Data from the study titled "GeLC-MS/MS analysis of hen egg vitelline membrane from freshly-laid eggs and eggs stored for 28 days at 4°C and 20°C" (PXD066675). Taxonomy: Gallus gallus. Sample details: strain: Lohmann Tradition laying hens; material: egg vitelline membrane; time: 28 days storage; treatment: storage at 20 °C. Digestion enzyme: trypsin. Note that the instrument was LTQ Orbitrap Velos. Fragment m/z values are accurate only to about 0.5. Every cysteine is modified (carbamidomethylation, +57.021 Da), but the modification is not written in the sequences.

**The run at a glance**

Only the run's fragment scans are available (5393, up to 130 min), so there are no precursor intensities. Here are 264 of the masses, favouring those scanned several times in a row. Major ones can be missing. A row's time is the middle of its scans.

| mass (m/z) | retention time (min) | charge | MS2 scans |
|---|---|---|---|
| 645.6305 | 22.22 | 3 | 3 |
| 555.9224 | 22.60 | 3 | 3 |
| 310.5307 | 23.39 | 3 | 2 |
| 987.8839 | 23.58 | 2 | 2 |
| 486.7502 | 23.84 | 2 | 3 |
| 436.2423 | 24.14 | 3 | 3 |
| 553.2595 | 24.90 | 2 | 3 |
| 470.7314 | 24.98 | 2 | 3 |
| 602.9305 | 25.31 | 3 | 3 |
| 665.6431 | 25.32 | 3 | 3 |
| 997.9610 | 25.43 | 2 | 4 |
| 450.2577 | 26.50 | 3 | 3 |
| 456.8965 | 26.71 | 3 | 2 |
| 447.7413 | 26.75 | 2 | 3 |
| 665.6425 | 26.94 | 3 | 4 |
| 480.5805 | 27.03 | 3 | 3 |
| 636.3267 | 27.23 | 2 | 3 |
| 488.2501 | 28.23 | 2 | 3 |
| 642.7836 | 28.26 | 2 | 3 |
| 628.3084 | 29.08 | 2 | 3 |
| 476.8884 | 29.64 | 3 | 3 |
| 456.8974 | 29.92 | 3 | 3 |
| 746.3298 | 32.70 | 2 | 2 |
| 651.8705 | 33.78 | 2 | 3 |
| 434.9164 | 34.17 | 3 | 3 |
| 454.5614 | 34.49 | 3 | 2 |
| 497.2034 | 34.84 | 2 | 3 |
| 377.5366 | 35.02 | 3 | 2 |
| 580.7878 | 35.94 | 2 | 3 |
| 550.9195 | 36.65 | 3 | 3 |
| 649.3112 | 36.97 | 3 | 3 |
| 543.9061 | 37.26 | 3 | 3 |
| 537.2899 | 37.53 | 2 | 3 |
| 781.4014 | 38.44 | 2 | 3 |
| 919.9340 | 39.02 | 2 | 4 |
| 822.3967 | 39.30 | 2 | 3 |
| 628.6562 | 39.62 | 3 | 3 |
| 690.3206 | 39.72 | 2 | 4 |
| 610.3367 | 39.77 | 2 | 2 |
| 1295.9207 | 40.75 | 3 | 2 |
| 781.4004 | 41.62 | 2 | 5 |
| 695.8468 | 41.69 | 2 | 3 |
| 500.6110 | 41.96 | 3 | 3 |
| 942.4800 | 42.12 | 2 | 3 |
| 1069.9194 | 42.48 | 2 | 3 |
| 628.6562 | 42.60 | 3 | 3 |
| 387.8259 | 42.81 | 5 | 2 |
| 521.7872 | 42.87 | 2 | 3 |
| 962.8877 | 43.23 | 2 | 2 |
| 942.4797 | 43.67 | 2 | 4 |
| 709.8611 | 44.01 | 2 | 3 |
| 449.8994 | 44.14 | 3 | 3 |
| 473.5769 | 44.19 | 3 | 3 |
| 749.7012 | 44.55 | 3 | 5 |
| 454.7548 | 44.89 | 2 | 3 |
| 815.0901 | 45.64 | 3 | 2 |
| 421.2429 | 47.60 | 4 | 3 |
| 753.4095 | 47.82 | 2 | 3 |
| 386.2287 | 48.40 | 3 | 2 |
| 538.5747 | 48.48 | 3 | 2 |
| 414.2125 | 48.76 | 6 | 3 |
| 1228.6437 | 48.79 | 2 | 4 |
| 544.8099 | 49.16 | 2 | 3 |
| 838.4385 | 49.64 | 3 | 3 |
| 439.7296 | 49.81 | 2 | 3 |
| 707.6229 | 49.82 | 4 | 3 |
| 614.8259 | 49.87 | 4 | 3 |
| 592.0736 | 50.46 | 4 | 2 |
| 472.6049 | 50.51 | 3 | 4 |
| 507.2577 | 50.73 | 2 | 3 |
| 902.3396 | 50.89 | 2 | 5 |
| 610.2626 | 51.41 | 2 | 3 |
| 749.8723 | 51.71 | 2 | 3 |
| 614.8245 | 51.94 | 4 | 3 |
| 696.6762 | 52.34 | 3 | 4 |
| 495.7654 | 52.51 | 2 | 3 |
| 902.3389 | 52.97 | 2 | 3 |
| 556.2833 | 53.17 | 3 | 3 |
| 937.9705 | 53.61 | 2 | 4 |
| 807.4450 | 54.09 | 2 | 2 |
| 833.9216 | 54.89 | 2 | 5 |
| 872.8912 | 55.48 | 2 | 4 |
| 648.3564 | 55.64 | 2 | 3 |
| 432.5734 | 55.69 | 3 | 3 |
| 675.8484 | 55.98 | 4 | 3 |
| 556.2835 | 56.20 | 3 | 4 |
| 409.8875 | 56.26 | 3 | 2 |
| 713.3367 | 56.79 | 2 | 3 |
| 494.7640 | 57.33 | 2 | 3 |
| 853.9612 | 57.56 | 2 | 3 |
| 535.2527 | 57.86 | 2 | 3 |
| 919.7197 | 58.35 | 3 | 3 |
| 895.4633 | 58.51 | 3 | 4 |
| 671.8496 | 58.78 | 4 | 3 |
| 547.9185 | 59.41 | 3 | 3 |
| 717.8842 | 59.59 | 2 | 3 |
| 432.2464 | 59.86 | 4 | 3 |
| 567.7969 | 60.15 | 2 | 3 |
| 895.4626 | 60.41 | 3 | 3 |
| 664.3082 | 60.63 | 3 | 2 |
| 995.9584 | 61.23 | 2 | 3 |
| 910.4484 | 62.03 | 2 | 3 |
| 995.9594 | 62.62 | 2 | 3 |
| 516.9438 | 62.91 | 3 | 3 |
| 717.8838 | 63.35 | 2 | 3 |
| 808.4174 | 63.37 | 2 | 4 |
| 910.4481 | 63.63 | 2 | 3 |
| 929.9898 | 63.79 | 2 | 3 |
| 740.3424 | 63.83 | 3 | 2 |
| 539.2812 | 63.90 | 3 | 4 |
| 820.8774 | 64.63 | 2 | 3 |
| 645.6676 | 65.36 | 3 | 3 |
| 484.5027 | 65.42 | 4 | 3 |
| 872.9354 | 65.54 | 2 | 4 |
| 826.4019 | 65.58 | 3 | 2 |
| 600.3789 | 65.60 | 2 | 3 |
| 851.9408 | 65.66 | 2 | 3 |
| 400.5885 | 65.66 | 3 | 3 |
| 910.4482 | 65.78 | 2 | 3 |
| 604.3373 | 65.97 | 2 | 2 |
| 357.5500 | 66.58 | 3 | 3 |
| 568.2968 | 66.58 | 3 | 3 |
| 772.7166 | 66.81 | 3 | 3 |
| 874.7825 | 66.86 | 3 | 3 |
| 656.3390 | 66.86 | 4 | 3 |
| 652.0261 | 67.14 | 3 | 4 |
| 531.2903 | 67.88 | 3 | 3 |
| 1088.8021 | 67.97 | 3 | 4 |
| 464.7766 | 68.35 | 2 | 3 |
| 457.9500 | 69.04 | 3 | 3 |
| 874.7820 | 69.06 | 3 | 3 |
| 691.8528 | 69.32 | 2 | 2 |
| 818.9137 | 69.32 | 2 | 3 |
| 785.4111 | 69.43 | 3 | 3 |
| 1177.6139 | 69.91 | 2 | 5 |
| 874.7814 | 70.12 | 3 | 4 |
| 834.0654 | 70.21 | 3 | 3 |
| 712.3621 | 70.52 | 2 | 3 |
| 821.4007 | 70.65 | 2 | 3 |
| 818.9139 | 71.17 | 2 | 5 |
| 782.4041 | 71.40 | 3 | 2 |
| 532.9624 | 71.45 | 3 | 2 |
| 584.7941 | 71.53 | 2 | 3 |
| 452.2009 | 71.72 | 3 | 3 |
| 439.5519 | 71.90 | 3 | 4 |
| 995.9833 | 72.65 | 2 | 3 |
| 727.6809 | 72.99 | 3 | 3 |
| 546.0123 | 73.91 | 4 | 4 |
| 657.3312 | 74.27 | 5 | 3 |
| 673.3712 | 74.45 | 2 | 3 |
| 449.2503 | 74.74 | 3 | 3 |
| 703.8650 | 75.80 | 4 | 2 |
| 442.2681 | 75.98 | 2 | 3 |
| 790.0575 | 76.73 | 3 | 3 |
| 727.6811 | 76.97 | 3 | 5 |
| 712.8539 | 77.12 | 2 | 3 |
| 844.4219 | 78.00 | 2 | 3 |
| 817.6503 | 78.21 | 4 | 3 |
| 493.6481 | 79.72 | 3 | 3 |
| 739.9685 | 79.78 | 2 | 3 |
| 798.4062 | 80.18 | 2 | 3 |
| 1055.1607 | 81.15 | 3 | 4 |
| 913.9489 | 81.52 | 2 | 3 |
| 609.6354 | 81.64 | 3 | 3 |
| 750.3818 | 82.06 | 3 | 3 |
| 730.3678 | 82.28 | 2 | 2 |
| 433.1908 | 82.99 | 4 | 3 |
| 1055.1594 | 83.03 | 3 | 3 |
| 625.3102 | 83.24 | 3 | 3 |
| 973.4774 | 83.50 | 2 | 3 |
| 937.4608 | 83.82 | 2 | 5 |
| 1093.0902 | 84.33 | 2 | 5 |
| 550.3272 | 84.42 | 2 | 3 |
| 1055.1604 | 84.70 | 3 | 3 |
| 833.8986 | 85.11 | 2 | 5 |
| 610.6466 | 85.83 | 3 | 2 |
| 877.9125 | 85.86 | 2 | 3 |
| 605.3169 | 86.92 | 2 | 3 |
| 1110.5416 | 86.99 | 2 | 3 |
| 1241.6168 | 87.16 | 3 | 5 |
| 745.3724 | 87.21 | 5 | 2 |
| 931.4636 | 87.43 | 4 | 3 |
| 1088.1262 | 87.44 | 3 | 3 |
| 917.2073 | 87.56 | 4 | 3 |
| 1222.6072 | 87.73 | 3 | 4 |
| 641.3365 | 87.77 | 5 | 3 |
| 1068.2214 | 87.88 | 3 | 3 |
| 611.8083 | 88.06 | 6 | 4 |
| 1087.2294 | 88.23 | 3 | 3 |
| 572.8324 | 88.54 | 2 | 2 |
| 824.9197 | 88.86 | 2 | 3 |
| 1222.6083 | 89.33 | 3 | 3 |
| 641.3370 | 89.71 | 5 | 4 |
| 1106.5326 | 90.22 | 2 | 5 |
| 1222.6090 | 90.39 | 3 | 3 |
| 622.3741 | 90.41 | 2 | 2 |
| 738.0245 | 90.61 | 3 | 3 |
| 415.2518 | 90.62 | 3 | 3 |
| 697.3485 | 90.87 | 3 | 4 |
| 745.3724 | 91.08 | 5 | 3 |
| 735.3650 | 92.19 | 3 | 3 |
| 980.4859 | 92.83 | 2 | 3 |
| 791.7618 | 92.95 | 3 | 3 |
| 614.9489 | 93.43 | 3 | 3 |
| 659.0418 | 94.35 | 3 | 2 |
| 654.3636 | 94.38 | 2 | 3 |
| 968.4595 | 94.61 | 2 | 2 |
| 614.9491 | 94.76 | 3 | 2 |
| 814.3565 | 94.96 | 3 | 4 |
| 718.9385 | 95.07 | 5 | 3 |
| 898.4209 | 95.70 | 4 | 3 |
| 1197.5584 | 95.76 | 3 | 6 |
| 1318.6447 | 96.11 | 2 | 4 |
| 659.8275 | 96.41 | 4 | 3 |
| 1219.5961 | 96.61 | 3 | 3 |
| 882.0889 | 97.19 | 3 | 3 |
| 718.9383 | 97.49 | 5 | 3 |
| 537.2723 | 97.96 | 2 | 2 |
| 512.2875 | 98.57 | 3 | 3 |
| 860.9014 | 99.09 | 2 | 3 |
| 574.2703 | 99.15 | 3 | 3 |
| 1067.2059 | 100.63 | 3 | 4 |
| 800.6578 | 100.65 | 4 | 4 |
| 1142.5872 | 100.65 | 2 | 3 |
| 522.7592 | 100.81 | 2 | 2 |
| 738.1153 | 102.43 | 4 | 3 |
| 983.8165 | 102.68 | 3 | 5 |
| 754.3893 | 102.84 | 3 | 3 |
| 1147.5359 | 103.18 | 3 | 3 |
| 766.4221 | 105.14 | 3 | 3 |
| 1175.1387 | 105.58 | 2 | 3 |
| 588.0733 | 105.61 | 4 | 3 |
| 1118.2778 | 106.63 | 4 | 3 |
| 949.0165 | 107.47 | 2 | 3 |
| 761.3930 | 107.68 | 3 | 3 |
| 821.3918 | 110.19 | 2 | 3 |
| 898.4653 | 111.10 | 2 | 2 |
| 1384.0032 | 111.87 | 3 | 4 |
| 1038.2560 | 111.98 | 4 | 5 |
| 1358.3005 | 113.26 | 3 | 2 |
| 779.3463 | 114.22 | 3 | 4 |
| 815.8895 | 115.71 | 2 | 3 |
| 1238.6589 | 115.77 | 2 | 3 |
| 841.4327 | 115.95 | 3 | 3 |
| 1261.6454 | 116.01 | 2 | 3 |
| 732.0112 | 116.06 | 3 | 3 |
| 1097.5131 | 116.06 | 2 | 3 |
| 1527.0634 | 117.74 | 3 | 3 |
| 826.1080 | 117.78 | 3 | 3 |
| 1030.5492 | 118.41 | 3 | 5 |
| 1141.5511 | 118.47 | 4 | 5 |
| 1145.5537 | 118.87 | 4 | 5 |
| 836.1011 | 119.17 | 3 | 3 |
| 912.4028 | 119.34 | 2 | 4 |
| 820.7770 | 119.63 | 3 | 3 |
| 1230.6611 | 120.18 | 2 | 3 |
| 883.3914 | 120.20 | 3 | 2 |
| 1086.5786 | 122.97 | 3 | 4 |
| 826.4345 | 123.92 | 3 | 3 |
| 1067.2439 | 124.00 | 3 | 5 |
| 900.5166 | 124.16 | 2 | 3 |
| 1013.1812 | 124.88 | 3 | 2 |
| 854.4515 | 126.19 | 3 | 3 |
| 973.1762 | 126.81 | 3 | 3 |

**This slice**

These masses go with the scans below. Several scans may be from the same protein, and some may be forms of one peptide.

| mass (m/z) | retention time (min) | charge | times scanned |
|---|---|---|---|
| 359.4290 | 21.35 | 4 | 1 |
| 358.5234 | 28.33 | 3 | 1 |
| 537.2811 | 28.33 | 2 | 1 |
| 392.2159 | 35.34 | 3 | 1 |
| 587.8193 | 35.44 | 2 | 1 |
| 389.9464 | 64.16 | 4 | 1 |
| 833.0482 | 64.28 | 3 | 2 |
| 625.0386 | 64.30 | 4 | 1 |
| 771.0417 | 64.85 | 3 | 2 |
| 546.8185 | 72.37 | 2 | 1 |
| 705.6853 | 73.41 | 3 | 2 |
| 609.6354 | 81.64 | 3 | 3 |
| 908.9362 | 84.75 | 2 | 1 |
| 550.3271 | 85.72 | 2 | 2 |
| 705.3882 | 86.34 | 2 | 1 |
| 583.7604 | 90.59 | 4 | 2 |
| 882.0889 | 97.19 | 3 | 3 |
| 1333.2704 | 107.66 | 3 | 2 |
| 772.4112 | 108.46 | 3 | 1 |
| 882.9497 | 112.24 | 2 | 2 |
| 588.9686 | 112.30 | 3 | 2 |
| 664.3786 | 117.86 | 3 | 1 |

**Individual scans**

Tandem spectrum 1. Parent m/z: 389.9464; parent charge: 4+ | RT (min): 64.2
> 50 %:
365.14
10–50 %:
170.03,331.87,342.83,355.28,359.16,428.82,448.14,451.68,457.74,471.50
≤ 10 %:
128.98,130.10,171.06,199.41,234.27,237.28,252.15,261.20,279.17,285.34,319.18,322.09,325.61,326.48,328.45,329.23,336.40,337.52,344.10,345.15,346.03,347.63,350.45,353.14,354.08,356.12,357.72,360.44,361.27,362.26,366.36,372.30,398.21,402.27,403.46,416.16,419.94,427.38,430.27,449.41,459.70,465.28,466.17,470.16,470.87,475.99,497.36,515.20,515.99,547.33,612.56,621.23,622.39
Fragment annotation: 261.20 = y2 +NK; 398.21 = y3 +H; 355.28 = y6^2 +PTL; 428.82 = y7^2 +F; 331.87 = y8^3 +H; 365.14 = y9^3 +V; 457.74 = y11^3 +YD; 465.28 = b3 +WYD; 466.17 = b3 M+1
Call: WYDVHFPTLHNK
Confidence in the match: firm
Runners-up: none
Protein: VWFD domain-containing protein (MUC5ACL, A0A8V0ZNE4)

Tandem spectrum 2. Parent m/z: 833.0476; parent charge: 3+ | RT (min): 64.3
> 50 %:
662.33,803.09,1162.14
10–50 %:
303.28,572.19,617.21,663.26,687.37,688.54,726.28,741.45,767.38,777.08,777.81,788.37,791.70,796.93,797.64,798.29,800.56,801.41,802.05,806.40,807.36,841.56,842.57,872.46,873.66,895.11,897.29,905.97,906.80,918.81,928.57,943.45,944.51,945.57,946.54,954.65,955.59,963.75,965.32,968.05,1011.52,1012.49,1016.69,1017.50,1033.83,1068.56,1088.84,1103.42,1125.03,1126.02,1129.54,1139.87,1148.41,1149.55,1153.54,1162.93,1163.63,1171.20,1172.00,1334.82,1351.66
Fragment annotation: 662.33 = y5; 1334.82 = y11; 741.45 = y12^2 +F; 777.08 = y13^2 +A; 841.56 = y14^2 +E; 905.97 = y15^2 +E; 963.75 = y16^2 +D; 303.28 = b3 +CAA; 687.37 = b6 +LRD; 945.57 = b8 +EE; 1016.69 = b9 +A; 1163.63 = b10 +F; 1351.66 = b12 +TS; 918.81 = b16^2; 1162.14 = b20^2; 800.56 = y6-H2O; 872.46 = y7-NH3; 1129.54 = y9-NH3; 928.57 = b8-NH3; 663.26 = y5 M+1; 688.54 = b6 M+1; 946.54 = b8 M+1; 1017.50 = b9 M+1
Call: CAALRDEEAFTSWAARPCTER
Confidence in the match: firm
Runners-up: none
Protein: Ovocleidin-17 (Q9PRS8)

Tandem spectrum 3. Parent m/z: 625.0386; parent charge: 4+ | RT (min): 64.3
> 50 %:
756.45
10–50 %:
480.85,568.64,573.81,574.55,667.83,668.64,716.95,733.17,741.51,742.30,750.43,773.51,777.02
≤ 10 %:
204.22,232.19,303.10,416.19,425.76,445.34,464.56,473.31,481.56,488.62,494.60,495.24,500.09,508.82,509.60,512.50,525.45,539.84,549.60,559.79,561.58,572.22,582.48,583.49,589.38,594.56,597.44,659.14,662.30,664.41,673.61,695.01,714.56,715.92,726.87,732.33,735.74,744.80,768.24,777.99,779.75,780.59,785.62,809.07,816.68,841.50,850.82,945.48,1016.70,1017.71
Same neutral mass as scan 2, at another charge and at about the same time. Recurring here: that scan's b3, b8, y5, y12^2, y13^2 and y14^2.
Fragment annotation: 662.30 = y5; 480.85 = y8^2 +AAR; 667.83 = y11^2 +TSW; 741.51 = y12^2 +F; 777.02 = y13^2 +A; 841.50 = y14^2 +E; 695.01 = y17^3 +RDE; 756.45 = y19^3 +AL; 232.19 = b2 +CA; 303.10 = b3 +A; 416.19 = b4 +L; 572.22 = b5 +R; 945.48 = b8 +DEE; 508.82 = b9^2 +A; 582.48 = b10^2 +F
Call: CAALRDEEAFTSWAARPCTER
Confidence in the match: firm
Runners-up: none
Protein: Ovocleidin-17 (Q9PRS8)

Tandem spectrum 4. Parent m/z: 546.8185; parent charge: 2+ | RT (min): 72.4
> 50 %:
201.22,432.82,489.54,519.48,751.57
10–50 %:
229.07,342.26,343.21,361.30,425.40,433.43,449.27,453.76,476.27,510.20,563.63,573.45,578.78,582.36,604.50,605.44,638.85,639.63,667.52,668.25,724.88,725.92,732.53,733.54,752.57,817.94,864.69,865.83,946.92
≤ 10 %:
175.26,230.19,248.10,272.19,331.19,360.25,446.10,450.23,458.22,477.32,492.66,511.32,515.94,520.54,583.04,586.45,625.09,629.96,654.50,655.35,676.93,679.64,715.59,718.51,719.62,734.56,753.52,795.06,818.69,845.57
Fragment annotation: 248.10 = y2 +TK; 361.30 = y3 +L; 476.27 = y4 +D; 604.50 = y5 +K; 751.57 = y6 +F; 864.69 = y7 +L; 432.82 = y7^2; 229.07 = b2 +DL; 342.26 = b3 +L; 732.53 = b6 +FKD; 845.57 = b7 +L; 586.45 = y5-H2O; 715.59 = b6-NH3; 201.22 = a2; 489.54 = y8^2 or b4; 477.32 = y4 M+1; 605.44 = y5 M+1; 733.54 = b6 M+1; 752.57 = y6 M+1; 865.83 = y7 M+1
Call: DLLFKDLTK
Confidence in the match: firm
Runners-up: none
Protein: Ovotransferrin (P02789)

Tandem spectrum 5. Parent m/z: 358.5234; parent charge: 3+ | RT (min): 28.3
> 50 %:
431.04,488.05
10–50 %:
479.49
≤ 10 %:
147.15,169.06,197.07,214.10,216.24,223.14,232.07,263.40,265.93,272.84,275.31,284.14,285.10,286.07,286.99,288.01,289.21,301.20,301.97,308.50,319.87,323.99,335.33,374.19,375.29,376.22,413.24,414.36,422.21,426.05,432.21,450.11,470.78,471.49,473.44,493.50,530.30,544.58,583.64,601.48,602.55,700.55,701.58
Fragment annotation: 272.84 = y4^2; 601.48 = y5 +G; 301.20 = y5^2; 488.05 = y8^2 +NCV; 214.10 = b2 +VN; 374.19 = b3 +C; 530.30 = b5 +VG; 197.07 = b2-NH3; 431.04 = y7^2 or y3; 602.55 = y5 M+1
Call: VNCVGLFHK
Confidence in the match: firm
Runners-up: none
Protein: Chicken beta-microseminoprotein-like 3 (A0A8M0FGD4)

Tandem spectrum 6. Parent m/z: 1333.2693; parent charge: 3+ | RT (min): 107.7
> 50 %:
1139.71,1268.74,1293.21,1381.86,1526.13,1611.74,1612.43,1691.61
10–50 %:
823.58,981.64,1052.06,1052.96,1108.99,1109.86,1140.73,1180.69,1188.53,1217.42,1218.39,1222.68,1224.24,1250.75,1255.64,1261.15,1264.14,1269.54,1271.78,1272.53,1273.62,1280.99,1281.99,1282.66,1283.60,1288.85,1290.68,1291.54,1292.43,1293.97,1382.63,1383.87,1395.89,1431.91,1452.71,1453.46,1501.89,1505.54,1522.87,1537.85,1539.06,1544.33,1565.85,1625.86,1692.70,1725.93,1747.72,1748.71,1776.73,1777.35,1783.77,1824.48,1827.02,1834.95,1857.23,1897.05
Fragment annotation: 823.58 = y7; 981.64 = y9 +SA; 1139.71 = y11 +GT; 1268.74 = y12 +E; 1381.86 = y13 +I; 1537.85 = y15 +GV; 1827.02 = y18 +TTS; 1108.99 = y21^2 +DFK; 1217.42 = y23^2 +TD; 1526.13 = y28^2; 1611.74 = y30^2 +GN; 1691.61 = y31^2 +C; 1776.73 = y33^2 +GL; 1271.78 = y35^3 +TC; 1565.85 = b14; 1897.05 = b17 +TDD; 1824.48 = b35-H2O^2; 1250.75 = y12-H2O or b23-H2O^2; 1725.93 = y17 or b33^2; 1140.73 = y11 M+1; 1269.54 = y12 M+1
Call: GQTCGLCGNFNDIQTDDFKTTSGVIEGTSAAFGNTWK
Confidence in the match: good
Runners-up: none
Protein: VWFD domain-containing protein (MUC5ACL, A0A8V0ZNE4)

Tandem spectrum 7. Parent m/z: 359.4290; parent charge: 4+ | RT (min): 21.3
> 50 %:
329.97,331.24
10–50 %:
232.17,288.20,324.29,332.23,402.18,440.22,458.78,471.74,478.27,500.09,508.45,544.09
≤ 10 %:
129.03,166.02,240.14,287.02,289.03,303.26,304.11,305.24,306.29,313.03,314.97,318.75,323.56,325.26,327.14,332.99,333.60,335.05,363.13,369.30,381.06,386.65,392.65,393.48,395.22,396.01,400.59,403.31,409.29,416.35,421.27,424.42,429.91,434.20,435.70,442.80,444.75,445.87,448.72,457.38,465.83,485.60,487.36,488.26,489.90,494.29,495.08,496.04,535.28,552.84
Fragment annotation: 232.17 = y2 +GR; 331.24 = y3 +V; 402.18 = y4 +A; 440.22 = y8^2; 329.97 = b4; 458.78 = b9-H2O^2; 508.45 = b10-H2O^2; 403.31 = y4 M+1
Call: SQGGEPTYNVAVGR
Confidence in the match: fair
Runners-up: none
Protein: Profilin (PFN2, A0A8V0X163), if the peptide is right

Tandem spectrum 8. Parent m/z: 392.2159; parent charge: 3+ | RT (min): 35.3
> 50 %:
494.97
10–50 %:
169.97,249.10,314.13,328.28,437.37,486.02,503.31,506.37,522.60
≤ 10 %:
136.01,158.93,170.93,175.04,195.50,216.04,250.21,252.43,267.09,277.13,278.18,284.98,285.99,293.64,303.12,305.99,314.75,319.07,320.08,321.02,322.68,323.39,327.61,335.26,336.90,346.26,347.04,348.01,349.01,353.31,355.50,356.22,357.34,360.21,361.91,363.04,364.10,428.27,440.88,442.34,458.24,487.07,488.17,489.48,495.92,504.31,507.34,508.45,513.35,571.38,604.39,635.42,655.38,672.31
Fragment annotation: 175.04 = y1 +R; 303.12 = y2 +Q; 503.31 = y4 +LS; 437.37 = y7^2 +RLT; 494.97 = y8^2 +D; 458.24 = b3 +WDR; 571.38 = b4 +L; 672.31 = b5 +T; 277.13 = b4-H2O^2; 504.31 = y4 M+1
Call: WDRLTLSQR
Confidence in the match: firm
Runners-up: none
Protein: Metalloproteinase inhibitor 3 (TIMP3, P26652)

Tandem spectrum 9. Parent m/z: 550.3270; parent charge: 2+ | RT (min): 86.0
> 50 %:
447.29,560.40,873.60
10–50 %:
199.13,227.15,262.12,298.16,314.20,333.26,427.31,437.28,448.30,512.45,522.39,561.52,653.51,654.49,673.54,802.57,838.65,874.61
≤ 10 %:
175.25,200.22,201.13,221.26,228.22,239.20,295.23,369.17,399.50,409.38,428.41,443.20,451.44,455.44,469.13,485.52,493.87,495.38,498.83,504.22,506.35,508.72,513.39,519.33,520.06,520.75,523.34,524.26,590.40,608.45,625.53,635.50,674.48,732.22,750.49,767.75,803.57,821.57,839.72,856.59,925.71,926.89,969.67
Fragment annotation: 175.25 = y1 +R; 262.12 = y2 +S; 333.26 = y3 +A; 447.29 = y4 +N; 560.40 = y5 +L; 673.54 = y6 +L; 802.57 = y7 +E; 873.60 = y8 +A; 437.28 = y8^2; 493.87 = y9^2 +L; 227.15 = b2 +LL; 298.16 = b3 +A; 427.31 = b4 +E; 653.51 = b6 +LL; 838.65 = b8 +NA; 925.71 = b9 +S; 856.59 = y8-NH3; 969.67 = y9-NH3; 409.38 = b4-H2O; 522.39 = b5-H2O; 635.50 = b6-H2O; 750.49 = b7-NH3; 821.57 = b8-NH3; 199.13 = a2; 512.45 = a5; 625.53 = a6; 428.41 = b4 M+1; 448.30 = y4 M+1; 523.34 = b5-H2O M+1; 561.52 = y5 M+1; 654.49 = b6 M+1; 674.48 = y6 M+1; 803.57 = y7 M+1; 839.72 = b8 M+1; 874.61 = y8 M+1
Call: LLAELLNASR
Confidence in the match: firm
Runners-up: none
Protein: Ovocleidin-17 (Q9PRS8)

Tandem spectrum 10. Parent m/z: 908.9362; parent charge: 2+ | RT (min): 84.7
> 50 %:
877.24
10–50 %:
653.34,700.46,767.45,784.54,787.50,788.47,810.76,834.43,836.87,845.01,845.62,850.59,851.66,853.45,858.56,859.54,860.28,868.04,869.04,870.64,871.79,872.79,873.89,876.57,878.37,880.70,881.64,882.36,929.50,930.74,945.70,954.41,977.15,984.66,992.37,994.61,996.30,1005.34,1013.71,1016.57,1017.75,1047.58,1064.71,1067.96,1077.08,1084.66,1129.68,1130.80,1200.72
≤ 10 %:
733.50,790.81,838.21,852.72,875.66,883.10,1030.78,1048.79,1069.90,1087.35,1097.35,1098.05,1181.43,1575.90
Fragment annotation: 700.46 = y6; 787.50 = y7 +S; 858.56 = y8 +A; 929.50 = y9 +A; 1016.57 = y10 +S; 1129.68 = y11 +L; 1200.72 = y12 +A; 1575.90 = y16; 845.01 = y17^2 +L; 784.54 = b8-NH3; 859.54 = y8 M+1; 1017.75 = y10 M+1; 1130.80 = y11 M+1
Call: QLGCGTALSAASSAYFGR
Confidence in the match: firm
Runners-up: none
Protein: a variant or close relative of Soluble scavenger receptor cysteine-rich domain-containing protein SSC5D (CD163L, A0A8V0XR98)

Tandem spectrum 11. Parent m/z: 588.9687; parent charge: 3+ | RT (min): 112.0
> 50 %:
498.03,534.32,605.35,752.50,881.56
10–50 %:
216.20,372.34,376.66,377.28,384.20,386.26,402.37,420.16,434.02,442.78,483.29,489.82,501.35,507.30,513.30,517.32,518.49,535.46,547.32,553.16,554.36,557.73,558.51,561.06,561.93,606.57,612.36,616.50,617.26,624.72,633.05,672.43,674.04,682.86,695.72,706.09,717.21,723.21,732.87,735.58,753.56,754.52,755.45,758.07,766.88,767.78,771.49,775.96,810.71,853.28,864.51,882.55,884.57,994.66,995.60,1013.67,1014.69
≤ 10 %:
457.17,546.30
Fragment annotation: 420.16 = y3 +SWK; 534.32 = y4 +N; 605.35 = y5 +A; 752.50 = y6 +F; 881.56 = y7 +E; 994.66 = y8 +L; 498.03 = y8^2; 547.32 = y9^2 +V; 633.05 = y11^2 +GN; 216.20 = b2 +SQ; 501.35 = b5 +SVV; 558.51 = b6 +G; 672.43 = b7 +N; 771.49 = b8 +V; 386.26 = b8^2; 884.57 = b9 +L; 442.78 = b9^2; 1013.67 = b10 +E; 507.30 = b10^2; 616.50 = b12^2 +FA; 717.21 = b14^2 +NS; 517.32 = y4-NH3; 864.51 = y7-NH3; 434.02 = b9-H2O^2; 402.37 = b4 or y3-H2O; 535.46 = y4 M+1; 753.56 = y6 M+1; 882.55 = y7 M+1; 1014.69 = b10 M+1
Call: SQSVVGNVLEFANSWK
Confidence in the match: firm
Runners-up: none
Protein: VWFD domain-containing protein (MUC5ACL, A0A8V0ZNE4)

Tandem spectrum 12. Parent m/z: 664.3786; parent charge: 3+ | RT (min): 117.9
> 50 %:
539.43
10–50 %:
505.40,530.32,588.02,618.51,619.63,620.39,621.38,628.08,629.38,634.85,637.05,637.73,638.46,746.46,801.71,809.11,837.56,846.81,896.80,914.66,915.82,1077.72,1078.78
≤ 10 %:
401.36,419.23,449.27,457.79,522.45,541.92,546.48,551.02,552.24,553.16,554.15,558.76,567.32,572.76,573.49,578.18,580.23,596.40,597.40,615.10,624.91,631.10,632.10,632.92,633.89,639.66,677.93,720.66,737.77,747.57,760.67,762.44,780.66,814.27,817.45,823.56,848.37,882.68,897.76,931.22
Fragment annotation: 505.40 = y5; 618.51 = y6 +L; 746.46 = y8 +GA; 1077.72 = y11 +PSF; 539.43 = y11^2; 762.44 = y15^2; 846.81 = y17^2 +PA; 638.46 = b7; 801.71 = b8 +Y; 914.66 = b9 +I; 639.66 = b7 M+1; 747.57 = y8 M+1; 1078.78 = y11 M+1
Call: VSLPAGIYIPSFGALTGSLK
Confidence in the match: good
Runners-up: none
Protein: Apolipoprotein B (APOB, A0A8V0XV56)

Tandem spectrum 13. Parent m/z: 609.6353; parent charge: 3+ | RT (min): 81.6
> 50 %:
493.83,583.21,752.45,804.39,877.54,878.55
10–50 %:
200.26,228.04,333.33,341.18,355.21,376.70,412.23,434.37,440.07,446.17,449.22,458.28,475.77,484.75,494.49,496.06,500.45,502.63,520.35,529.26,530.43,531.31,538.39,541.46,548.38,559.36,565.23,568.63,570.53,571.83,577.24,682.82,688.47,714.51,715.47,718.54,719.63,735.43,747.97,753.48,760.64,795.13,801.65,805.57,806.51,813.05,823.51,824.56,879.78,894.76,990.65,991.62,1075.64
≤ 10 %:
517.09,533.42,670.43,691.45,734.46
Fragment annotation: 333.33 = y2 +WK; 434.37 = y3 +T; 548.38 = y4 +N; 752.45 = y6 +FG; 823.51 = y7 +A; 570.53 = y11^2; 691.45 = y13^2 +IE; 813.05 = y16^2 +SGV; 559.36 = b6; 688.47 = b7 +E; 1075.64 = b12; 538.39 = b12^2; 747.97 = b16^2; 734.46 = y6-H2O; 735.43 = y6-NH3; 877.54 = y8-NH3; 670.43 = b7-H2O; 458.28 = b10-H2O^2; 493.83 = b11-H2O^2; 753.48 = y6 M+1; 824.56 = y7 M+1; 878.55 = y8-NH3 M+1
Call: TTSGVIEGTSAAFGNTWK
Confidence in the match: firm
Runners-up: none
Protein: VWFD domain-containing protein (MUC5ACL, A0A8V0ZNE4)

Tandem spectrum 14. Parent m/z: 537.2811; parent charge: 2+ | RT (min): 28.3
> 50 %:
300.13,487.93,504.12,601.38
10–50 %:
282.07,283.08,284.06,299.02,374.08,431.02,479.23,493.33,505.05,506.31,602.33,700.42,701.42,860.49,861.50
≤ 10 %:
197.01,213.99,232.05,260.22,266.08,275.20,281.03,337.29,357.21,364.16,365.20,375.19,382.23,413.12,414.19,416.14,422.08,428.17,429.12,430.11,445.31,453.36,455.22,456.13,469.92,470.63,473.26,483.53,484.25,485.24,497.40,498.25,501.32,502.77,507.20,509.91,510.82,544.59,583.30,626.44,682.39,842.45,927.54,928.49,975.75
Same neutral mass as scan 5, at another charge and at about the same time. The peaks in common include that scan's b2, b3, y5 and y8^2.
Fragment annotation: 601.38 = y5; 700.42 = y6 +V; 860.49 = y7 +C; 487.93 = y8^2 +N; 213.99 = b2 +VN; 374.08 = b3 +C; 473.26 = b4 +V; 927.54 = b8; 266.08 = y2-H2O; 413.12 = y3-H2O; 414.19 = y3-NH3; 583.30 = y5-H2O; 682.39 = y6-H2O; 197.01 = b2-NH3; 357.21 = b3-NH3; 455.22 = b4-H2O; 431.02 = y3 or y7^2; 375.19 = b3 M+1; 602.33 = y5 M+1; 701.42 = y6 M+1; 861.50 = y7 M+1; 928.49 = b8 M+1
Call: VNCVGLFHK
Confidence in the match: firm
Runners-up: none
Protein: Chicken beta-microseminoprotein-like 3 (A0A8M0FGD4)

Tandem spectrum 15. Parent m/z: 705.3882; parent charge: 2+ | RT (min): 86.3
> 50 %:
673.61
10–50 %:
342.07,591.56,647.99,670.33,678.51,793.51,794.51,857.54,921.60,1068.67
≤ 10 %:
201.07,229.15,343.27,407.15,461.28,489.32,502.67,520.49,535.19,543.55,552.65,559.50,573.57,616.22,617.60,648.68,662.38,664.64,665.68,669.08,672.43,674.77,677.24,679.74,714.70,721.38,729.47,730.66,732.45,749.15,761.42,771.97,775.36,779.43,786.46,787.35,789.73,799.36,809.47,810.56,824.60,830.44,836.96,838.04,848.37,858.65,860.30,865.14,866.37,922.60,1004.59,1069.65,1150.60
Fragment annotation: 520.49 = y4; 678.51 = y6 +SA; 793.51 = y7 +D; 921.60 = y8 +K; 1068.67 = y9 +F; 535.19 = y9^2; 647.99 = y11^2 +LL; 229.15 = b2 +DL; 489.32 = b4 +LF; 732.45 = b6 +KD; 1150.60 = b10; 591.56 = y5 or y10^2; 794.51 = y7 M+1; 922.60 = y8 M+1; 1069.65 = y9 M+1
Call: DLLFKDSAIM[Oxidation]LK
Confidence in the match: firm
Runners-up: none
Protein: Ovotransferrin (P02789)

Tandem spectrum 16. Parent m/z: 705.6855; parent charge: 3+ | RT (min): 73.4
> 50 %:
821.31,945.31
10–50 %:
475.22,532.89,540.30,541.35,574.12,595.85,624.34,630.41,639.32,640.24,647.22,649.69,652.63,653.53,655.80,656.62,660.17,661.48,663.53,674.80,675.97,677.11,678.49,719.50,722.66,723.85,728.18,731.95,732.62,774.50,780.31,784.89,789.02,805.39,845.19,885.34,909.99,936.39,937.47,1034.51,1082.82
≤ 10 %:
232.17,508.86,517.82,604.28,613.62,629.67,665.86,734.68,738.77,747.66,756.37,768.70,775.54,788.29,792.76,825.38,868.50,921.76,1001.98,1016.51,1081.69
Fragment annotation: 232.17 = y2 +GR; 475.22 = y5 +GAD; 604.28 = y6 +E; 661.48 = y7 +G; 805.39 = y9 +GS; 1034.51 = y12 +GGD; 517.82 = y12^2; 595.85 = y13^2 +R; 639.32 = y14^2 +S; 674.80 = y15^2 +A; 731.95 = y16^2 +N; 845.19 = y18^2 +LL; 945.31 = y20^2 +AE; 653.53 = b6; 1081.69 = b10; 728.18 = b15^2; 821.31 = b17^2 +GE; 747.66 = b16-H2O^2
Call: LLAELLNASRGGDGSGEGADGR
Confidence in the match: firm
Runners-up: none
Protein: Ovocleidin-17 (Q9PRS8)

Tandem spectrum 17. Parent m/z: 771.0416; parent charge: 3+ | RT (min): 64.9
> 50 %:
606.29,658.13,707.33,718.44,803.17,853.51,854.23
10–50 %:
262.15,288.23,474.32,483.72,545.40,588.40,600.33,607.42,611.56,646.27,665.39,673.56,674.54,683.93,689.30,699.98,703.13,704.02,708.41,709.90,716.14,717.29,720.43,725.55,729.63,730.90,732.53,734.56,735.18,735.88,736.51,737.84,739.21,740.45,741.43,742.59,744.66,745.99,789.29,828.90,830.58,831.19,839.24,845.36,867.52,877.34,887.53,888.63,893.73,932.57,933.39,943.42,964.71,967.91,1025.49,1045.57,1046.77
Fragment annotation: 262.15 = y2 +SR; 606.29 = y6; 707.33 = y7 +T; 877.34 = y9 +GI; 830.58 = b6; 803.17 = b14^2; 853.51 = b15^2 +T; 932.57 = b17^2 +GT; 967.91 = b18^2 +A; 1025.49 = b19^2 +D; 607.42 = y6 M+1; 708.41 = y7 M+1
Call: KYVYLYEAETSSGITGTADSR
Confidence in the match: good
Runners-up: none
Protein: Apolipoprotein B (APOB, A0A8V0XV56)

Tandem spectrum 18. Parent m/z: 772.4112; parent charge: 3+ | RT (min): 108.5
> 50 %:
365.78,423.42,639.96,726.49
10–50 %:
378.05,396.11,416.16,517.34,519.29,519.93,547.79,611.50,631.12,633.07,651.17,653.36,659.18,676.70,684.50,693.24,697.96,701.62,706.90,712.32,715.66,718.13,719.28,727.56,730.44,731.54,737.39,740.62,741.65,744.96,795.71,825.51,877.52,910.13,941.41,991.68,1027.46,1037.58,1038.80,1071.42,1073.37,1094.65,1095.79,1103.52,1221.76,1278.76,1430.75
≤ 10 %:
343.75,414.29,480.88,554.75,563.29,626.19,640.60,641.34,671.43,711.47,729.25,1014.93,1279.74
Fragment annotation: 563.29 = y4; 726.49 = y5 +Y; 825.51 = y6 +V; 1037.58 = y8 +PD; 519.29 = y8^2; 1094.65 = y9 +G; 633.07 = y11^2 +GL; 676.70 = y12^2 +S; 910.13 = y16^2; 991.68 = y17^2 +Y; 1073.37 = y18^2 +Y; 653.36 = b5; 554.75 = b10^2; 1221.76 = b11 +L; 611.50 = b11^2; 1278.76 = b12 +G; 639.96 = b12^2; 795.71 = b15^2 +PDV; 941.41 = b17^2 +YQ; 1014.93 = b18^2 +F; 1071.42 = b19^2 +L; 631.12 = b12-H2O^2; 727.56 = y5 M+1; 1095.79 = y9 M+1; 1279.74 = b12 M+1
Call: GLYYRPLTSGLGPDVYQFLR
Confidence in the match: firm
Runners-up: none
Protein: Ovostatin (P20740)

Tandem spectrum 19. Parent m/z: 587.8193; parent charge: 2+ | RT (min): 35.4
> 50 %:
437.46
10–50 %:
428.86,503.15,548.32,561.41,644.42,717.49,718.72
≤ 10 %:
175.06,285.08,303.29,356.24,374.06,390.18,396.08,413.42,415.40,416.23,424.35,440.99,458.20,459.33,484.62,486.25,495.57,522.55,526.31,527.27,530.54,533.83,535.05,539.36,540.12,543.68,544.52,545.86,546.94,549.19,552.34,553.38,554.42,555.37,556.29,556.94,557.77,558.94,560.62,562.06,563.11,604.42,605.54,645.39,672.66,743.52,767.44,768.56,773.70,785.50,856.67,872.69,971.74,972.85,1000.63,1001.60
The same neutral mass as scan 8, at another charge and at about the same time. The peaks in common include that scan's b3, y1, y2, y4 and y7^2.
Fragment annotation: 175.06 = y1 +R; 303.29 = y2 +Q; 390.18 = y3 +S; 503.15 = y4 +L; 604.42 = y5 +T; 717.49 = y6 +L; 437.46 = y7^2 +R; 458.20 = b3 +WDR; 785.50 = b6 +LTL; 872.69 = b7 +S; 1000.63 = b8 +Q; 553.38 = b4-H2O; 767.44 = b6-H2O; 644.42 = a5; 605.54 = y5 M+1; 1001.60 = b8 M+1
Call: WDRLTLSQR
Confidence in the match: firm
Runners-up: none
Protein: Metalloproteinase inhibitor 3 (TIMP3, P26652)

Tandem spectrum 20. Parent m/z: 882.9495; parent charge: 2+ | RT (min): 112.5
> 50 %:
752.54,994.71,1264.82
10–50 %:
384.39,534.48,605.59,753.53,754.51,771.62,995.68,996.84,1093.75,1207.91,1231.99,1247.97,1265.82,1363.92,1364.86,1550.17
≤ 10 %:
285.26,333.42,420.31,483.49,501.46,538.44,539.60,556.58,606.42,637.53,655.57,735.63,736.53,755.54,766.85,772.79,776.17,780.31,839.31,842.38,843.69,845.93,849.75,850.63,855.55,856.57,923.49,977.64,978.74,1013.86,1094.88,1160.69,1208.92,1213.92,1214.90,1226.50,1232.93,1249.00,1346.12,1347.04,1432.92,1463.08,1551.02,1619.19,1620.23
Same neutral mass as scan 11, in a different charge state and at about the same time. The peaks in common include that scan's b5, b8, b10, y3, y4, y5, y6 and y8.
Fragment annotation: 333.42 = y2 +WK; 420.31 = y3 +S; 534.48 = y4 +N; 605.59 = y5 +A; 752.54 = y6 +F; 994.71 = y8 +LE; 1093.75 = y9 +V; 1207.91 = y10 +N; 1264.82 = y11 +G; 1363.92 = y12 +V; 1463.08 = y13 +V; 1550.17 = y14 +S; 501.46 = b5; 771.62 = b8 +GNV; 1013.86 = b10 +LE; 1160.69 = b11 +F; 1231.99 = b12 +A; 1432.92 = b14 +NS; 735.63 = y6-NH3; 977.64 = y8-NH3; 538.44 = y9-H2O^2; 285.26 = b3-H2O; 384.39 = b4-H2O; 483.49 = b5-H2O; 655.57 = b7-NH3; 1213.92 = b12-H2O; 606.42 = y5 M+1; 753.53 = y6 M+1; 772.79 = b8 M+1; 978.74 = y8-NH3 M+1; 995.68 = y8 M+1; 1094.88 = y9 M+1; 1208.92 = y10 M+1; 1232.93 = b12 M+1; 1265.82 = y11 M+1; 1364.86 = y12 M+1; 1551.02 = y14 M+1
Call: SQSVVGNVLEFANSWK
Confidence in the match: firm
Runners-up: none
Protein: VWFD domain-containing protein (MUC5ACL, A0A8V0ZNE4)

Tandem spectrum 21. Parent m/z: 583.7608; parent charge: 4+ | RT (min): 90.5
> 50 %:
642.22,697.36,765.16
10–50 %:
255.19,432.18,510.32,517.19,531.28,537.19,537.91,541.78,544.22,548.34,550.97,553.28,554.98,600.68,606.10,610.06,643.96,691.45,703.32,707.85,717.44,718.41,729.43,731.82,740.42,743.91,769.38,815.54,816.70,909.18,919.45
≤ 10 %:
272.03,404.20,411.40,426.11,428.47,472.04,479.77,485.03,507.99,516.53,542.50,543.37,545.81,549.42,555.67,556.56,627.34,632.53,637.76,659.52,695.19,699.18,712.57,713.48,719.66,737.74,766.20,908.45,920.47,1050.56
Fragment annotation: 627.34 = y6; 411.40 = y8^2 +GH; 541.78 = y10^2 +NF; 642.22 = y12^2 +LS; 428.47 = y12^3; 765.16 = y14^2 +DM; 815.54 = y15^2 +T; 544.22 = y15^3; 908.45 = y16^2 +W; 606.10 = y16^3; 643.96 = y17^3 +I; 697.36 = y18^3 +C; 404.20 = b3 +NEC; 517.19 = b4 +I; 703.32 = b5 +W; 919.45 = b7 +TD; 1050.56 = b8 +M; 920.47 = b7 M+1
Call: NECIWTDMLSNFGHSGHQAK
Confidence in the match: firm
Runners-up: none
Protein: Metalloproteinase inhibitor 3 (TIMP3, P26652)

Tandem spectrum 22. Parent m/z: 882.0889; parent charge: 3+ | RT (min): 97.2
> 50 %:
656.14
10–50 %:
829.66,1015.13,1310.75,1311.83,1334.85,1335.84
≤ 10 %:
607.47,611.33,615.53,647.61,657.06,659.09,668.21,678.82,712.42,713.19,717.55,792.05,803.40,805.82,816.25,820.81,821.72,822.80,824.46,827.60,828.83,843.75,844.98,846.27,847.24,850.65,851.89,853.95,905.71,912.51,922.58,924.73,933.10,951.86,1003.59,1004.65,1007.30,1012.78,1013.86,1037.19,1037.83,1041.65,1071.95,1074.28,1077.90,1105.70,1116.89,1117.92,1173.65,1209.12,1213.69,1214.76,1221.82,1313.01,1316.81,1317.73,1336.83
Fragment annotation: 1003.59 = y7; 1213.69 = y9 +PI; 607.47 = y9^2; 1310.75 = y10 +P; 656.14 = y10^2; 850.65 = b7; 1334.85 = b11; 668.21 = b11^2; 1316.81 = b11-H2O; 1004.65 = y7 M+1; 1214.76 = y9 M+1; 1311.83 = y10 M+1; 1335.84 = b11 M+1
Call: EGLICYNKDQLPPICYNYEVR
Confidence in the match: good
Runners-up: none
Protein: VWFD domain-containing protein (MUC5ACL, A0A8V0ZNE4)

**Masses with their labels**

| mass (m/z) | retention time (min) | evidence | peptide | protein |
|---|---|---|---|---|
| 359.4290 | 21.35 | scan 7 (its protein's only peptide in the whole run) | SQGGEPTYNVAVGR (uncertain) | PFN2, if the peptide is right (rests on one peptide) |
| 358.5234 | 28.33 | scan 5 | VNCVGLFHK | Chicken beta-microseminoprotein-like 3 (A0A8M0FGD4) |
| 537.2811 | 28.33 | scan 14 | VNCVGLFHK | Chicken beta-microseminoprotein-like 3 (A0A8M0FGD4) |
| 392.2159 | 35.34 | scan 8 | WDRLTLSQR | TIMP3 |
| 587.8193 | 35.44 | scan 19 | WDRLTLSQR | TIMP3 |
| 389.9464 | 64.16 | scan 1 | WYDVHFPTLHNK | MUC5ACL |
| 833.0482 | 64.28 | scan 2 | CAALRDEEAFTSWAARPCTER | Ovocleidin-17 (Q9PRS8) |
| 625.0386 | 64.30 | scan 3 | CAALRDEEAFTSWAARPCTER | Ovocleidin-17 (Q9PRS8) |
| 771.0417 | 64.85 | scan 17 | KYVYLYEAETSSGITGTADSR | APOB |
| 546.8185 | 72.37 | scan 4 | DLLFKDLTK | Ovotransferrin (P02789) |
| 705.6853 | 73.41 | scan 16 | LLAELLNASRGGDGSGEGADGR | Ovocleidin-17 (Q9PRS8) |
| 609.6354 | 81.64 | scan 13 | TTSGVIEGTSAAFGNTWK | MUC5ACL |
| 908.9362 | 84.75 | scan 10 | QLGCGTALSAASSAYFGR | a variant or close relative of CD163L |
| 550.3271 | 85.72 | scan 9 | LLAELLNASR | Ovocleidin-17 (Q9PRS8) |
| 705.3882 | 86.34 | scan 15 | DLLFKDSAIM[Oxidation]LK | Ovotransferrin (P02789) |
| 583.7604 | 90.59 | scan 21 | NECIWTDMLSNFGHSGHQAK | TIMP3 |
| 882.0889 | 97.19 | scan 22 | EGLICYNKDQLPPICYNYEVR | MUC5ACL |
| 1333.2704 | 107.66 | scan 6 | GQTCGLCGNFNDIQTDDFKTTSGVIEGTSAAFGNTWK | MUC5ACL |
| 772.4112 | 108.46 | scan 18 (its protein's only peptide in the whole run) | GLYYRPLTSGLGPDVYQFLR | Ovostatin (P20740) (rests on one peptide) |
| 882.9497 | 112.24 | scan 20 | SQSVVGNVLEFANSWK | MUC5ACL |
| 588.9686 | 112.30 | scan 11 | SQSVVGNVLEFANSWK | MUC5ACL |
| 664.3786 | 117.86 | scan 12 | VSLPAGIYIPSFGALTGSLK | APOB |

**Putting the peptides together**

- Scans 1, 6, 11, 13, 20 and 22: 5 peptides of VWFD domain-containing protein (MUC5ACL, A0A8V0ZNE4). These scans cover residues 569-605, 1054-1069, 1537-1548 and 1746-1766 of its 2139 residues.
- Scans 2, 3, 9 and 16: 3 peptides of Ovocleidin-17 (Q9PRS8). These scans cover residues 53-74 and 113-133 of its 142 residues.
- Scans 4 and 15: 2 peptides of Ovotransferrin (P02789). These scans cover residues 316-327 and 653-661 of its 705 residues.
- Scans 8, 19 and 21: 2 peptides of Metalloproteinase inhibitor 3 (TIMP3, P26652). These scans cover residues 125-133 and 162-181 of its 212 residues.
- Scans 12 and 17: 2 peptides of Apolipoprotein B (APOB, A0A8V0XV56). These scans cover residues 43-63 and 3865-3884 of its 4631 residues.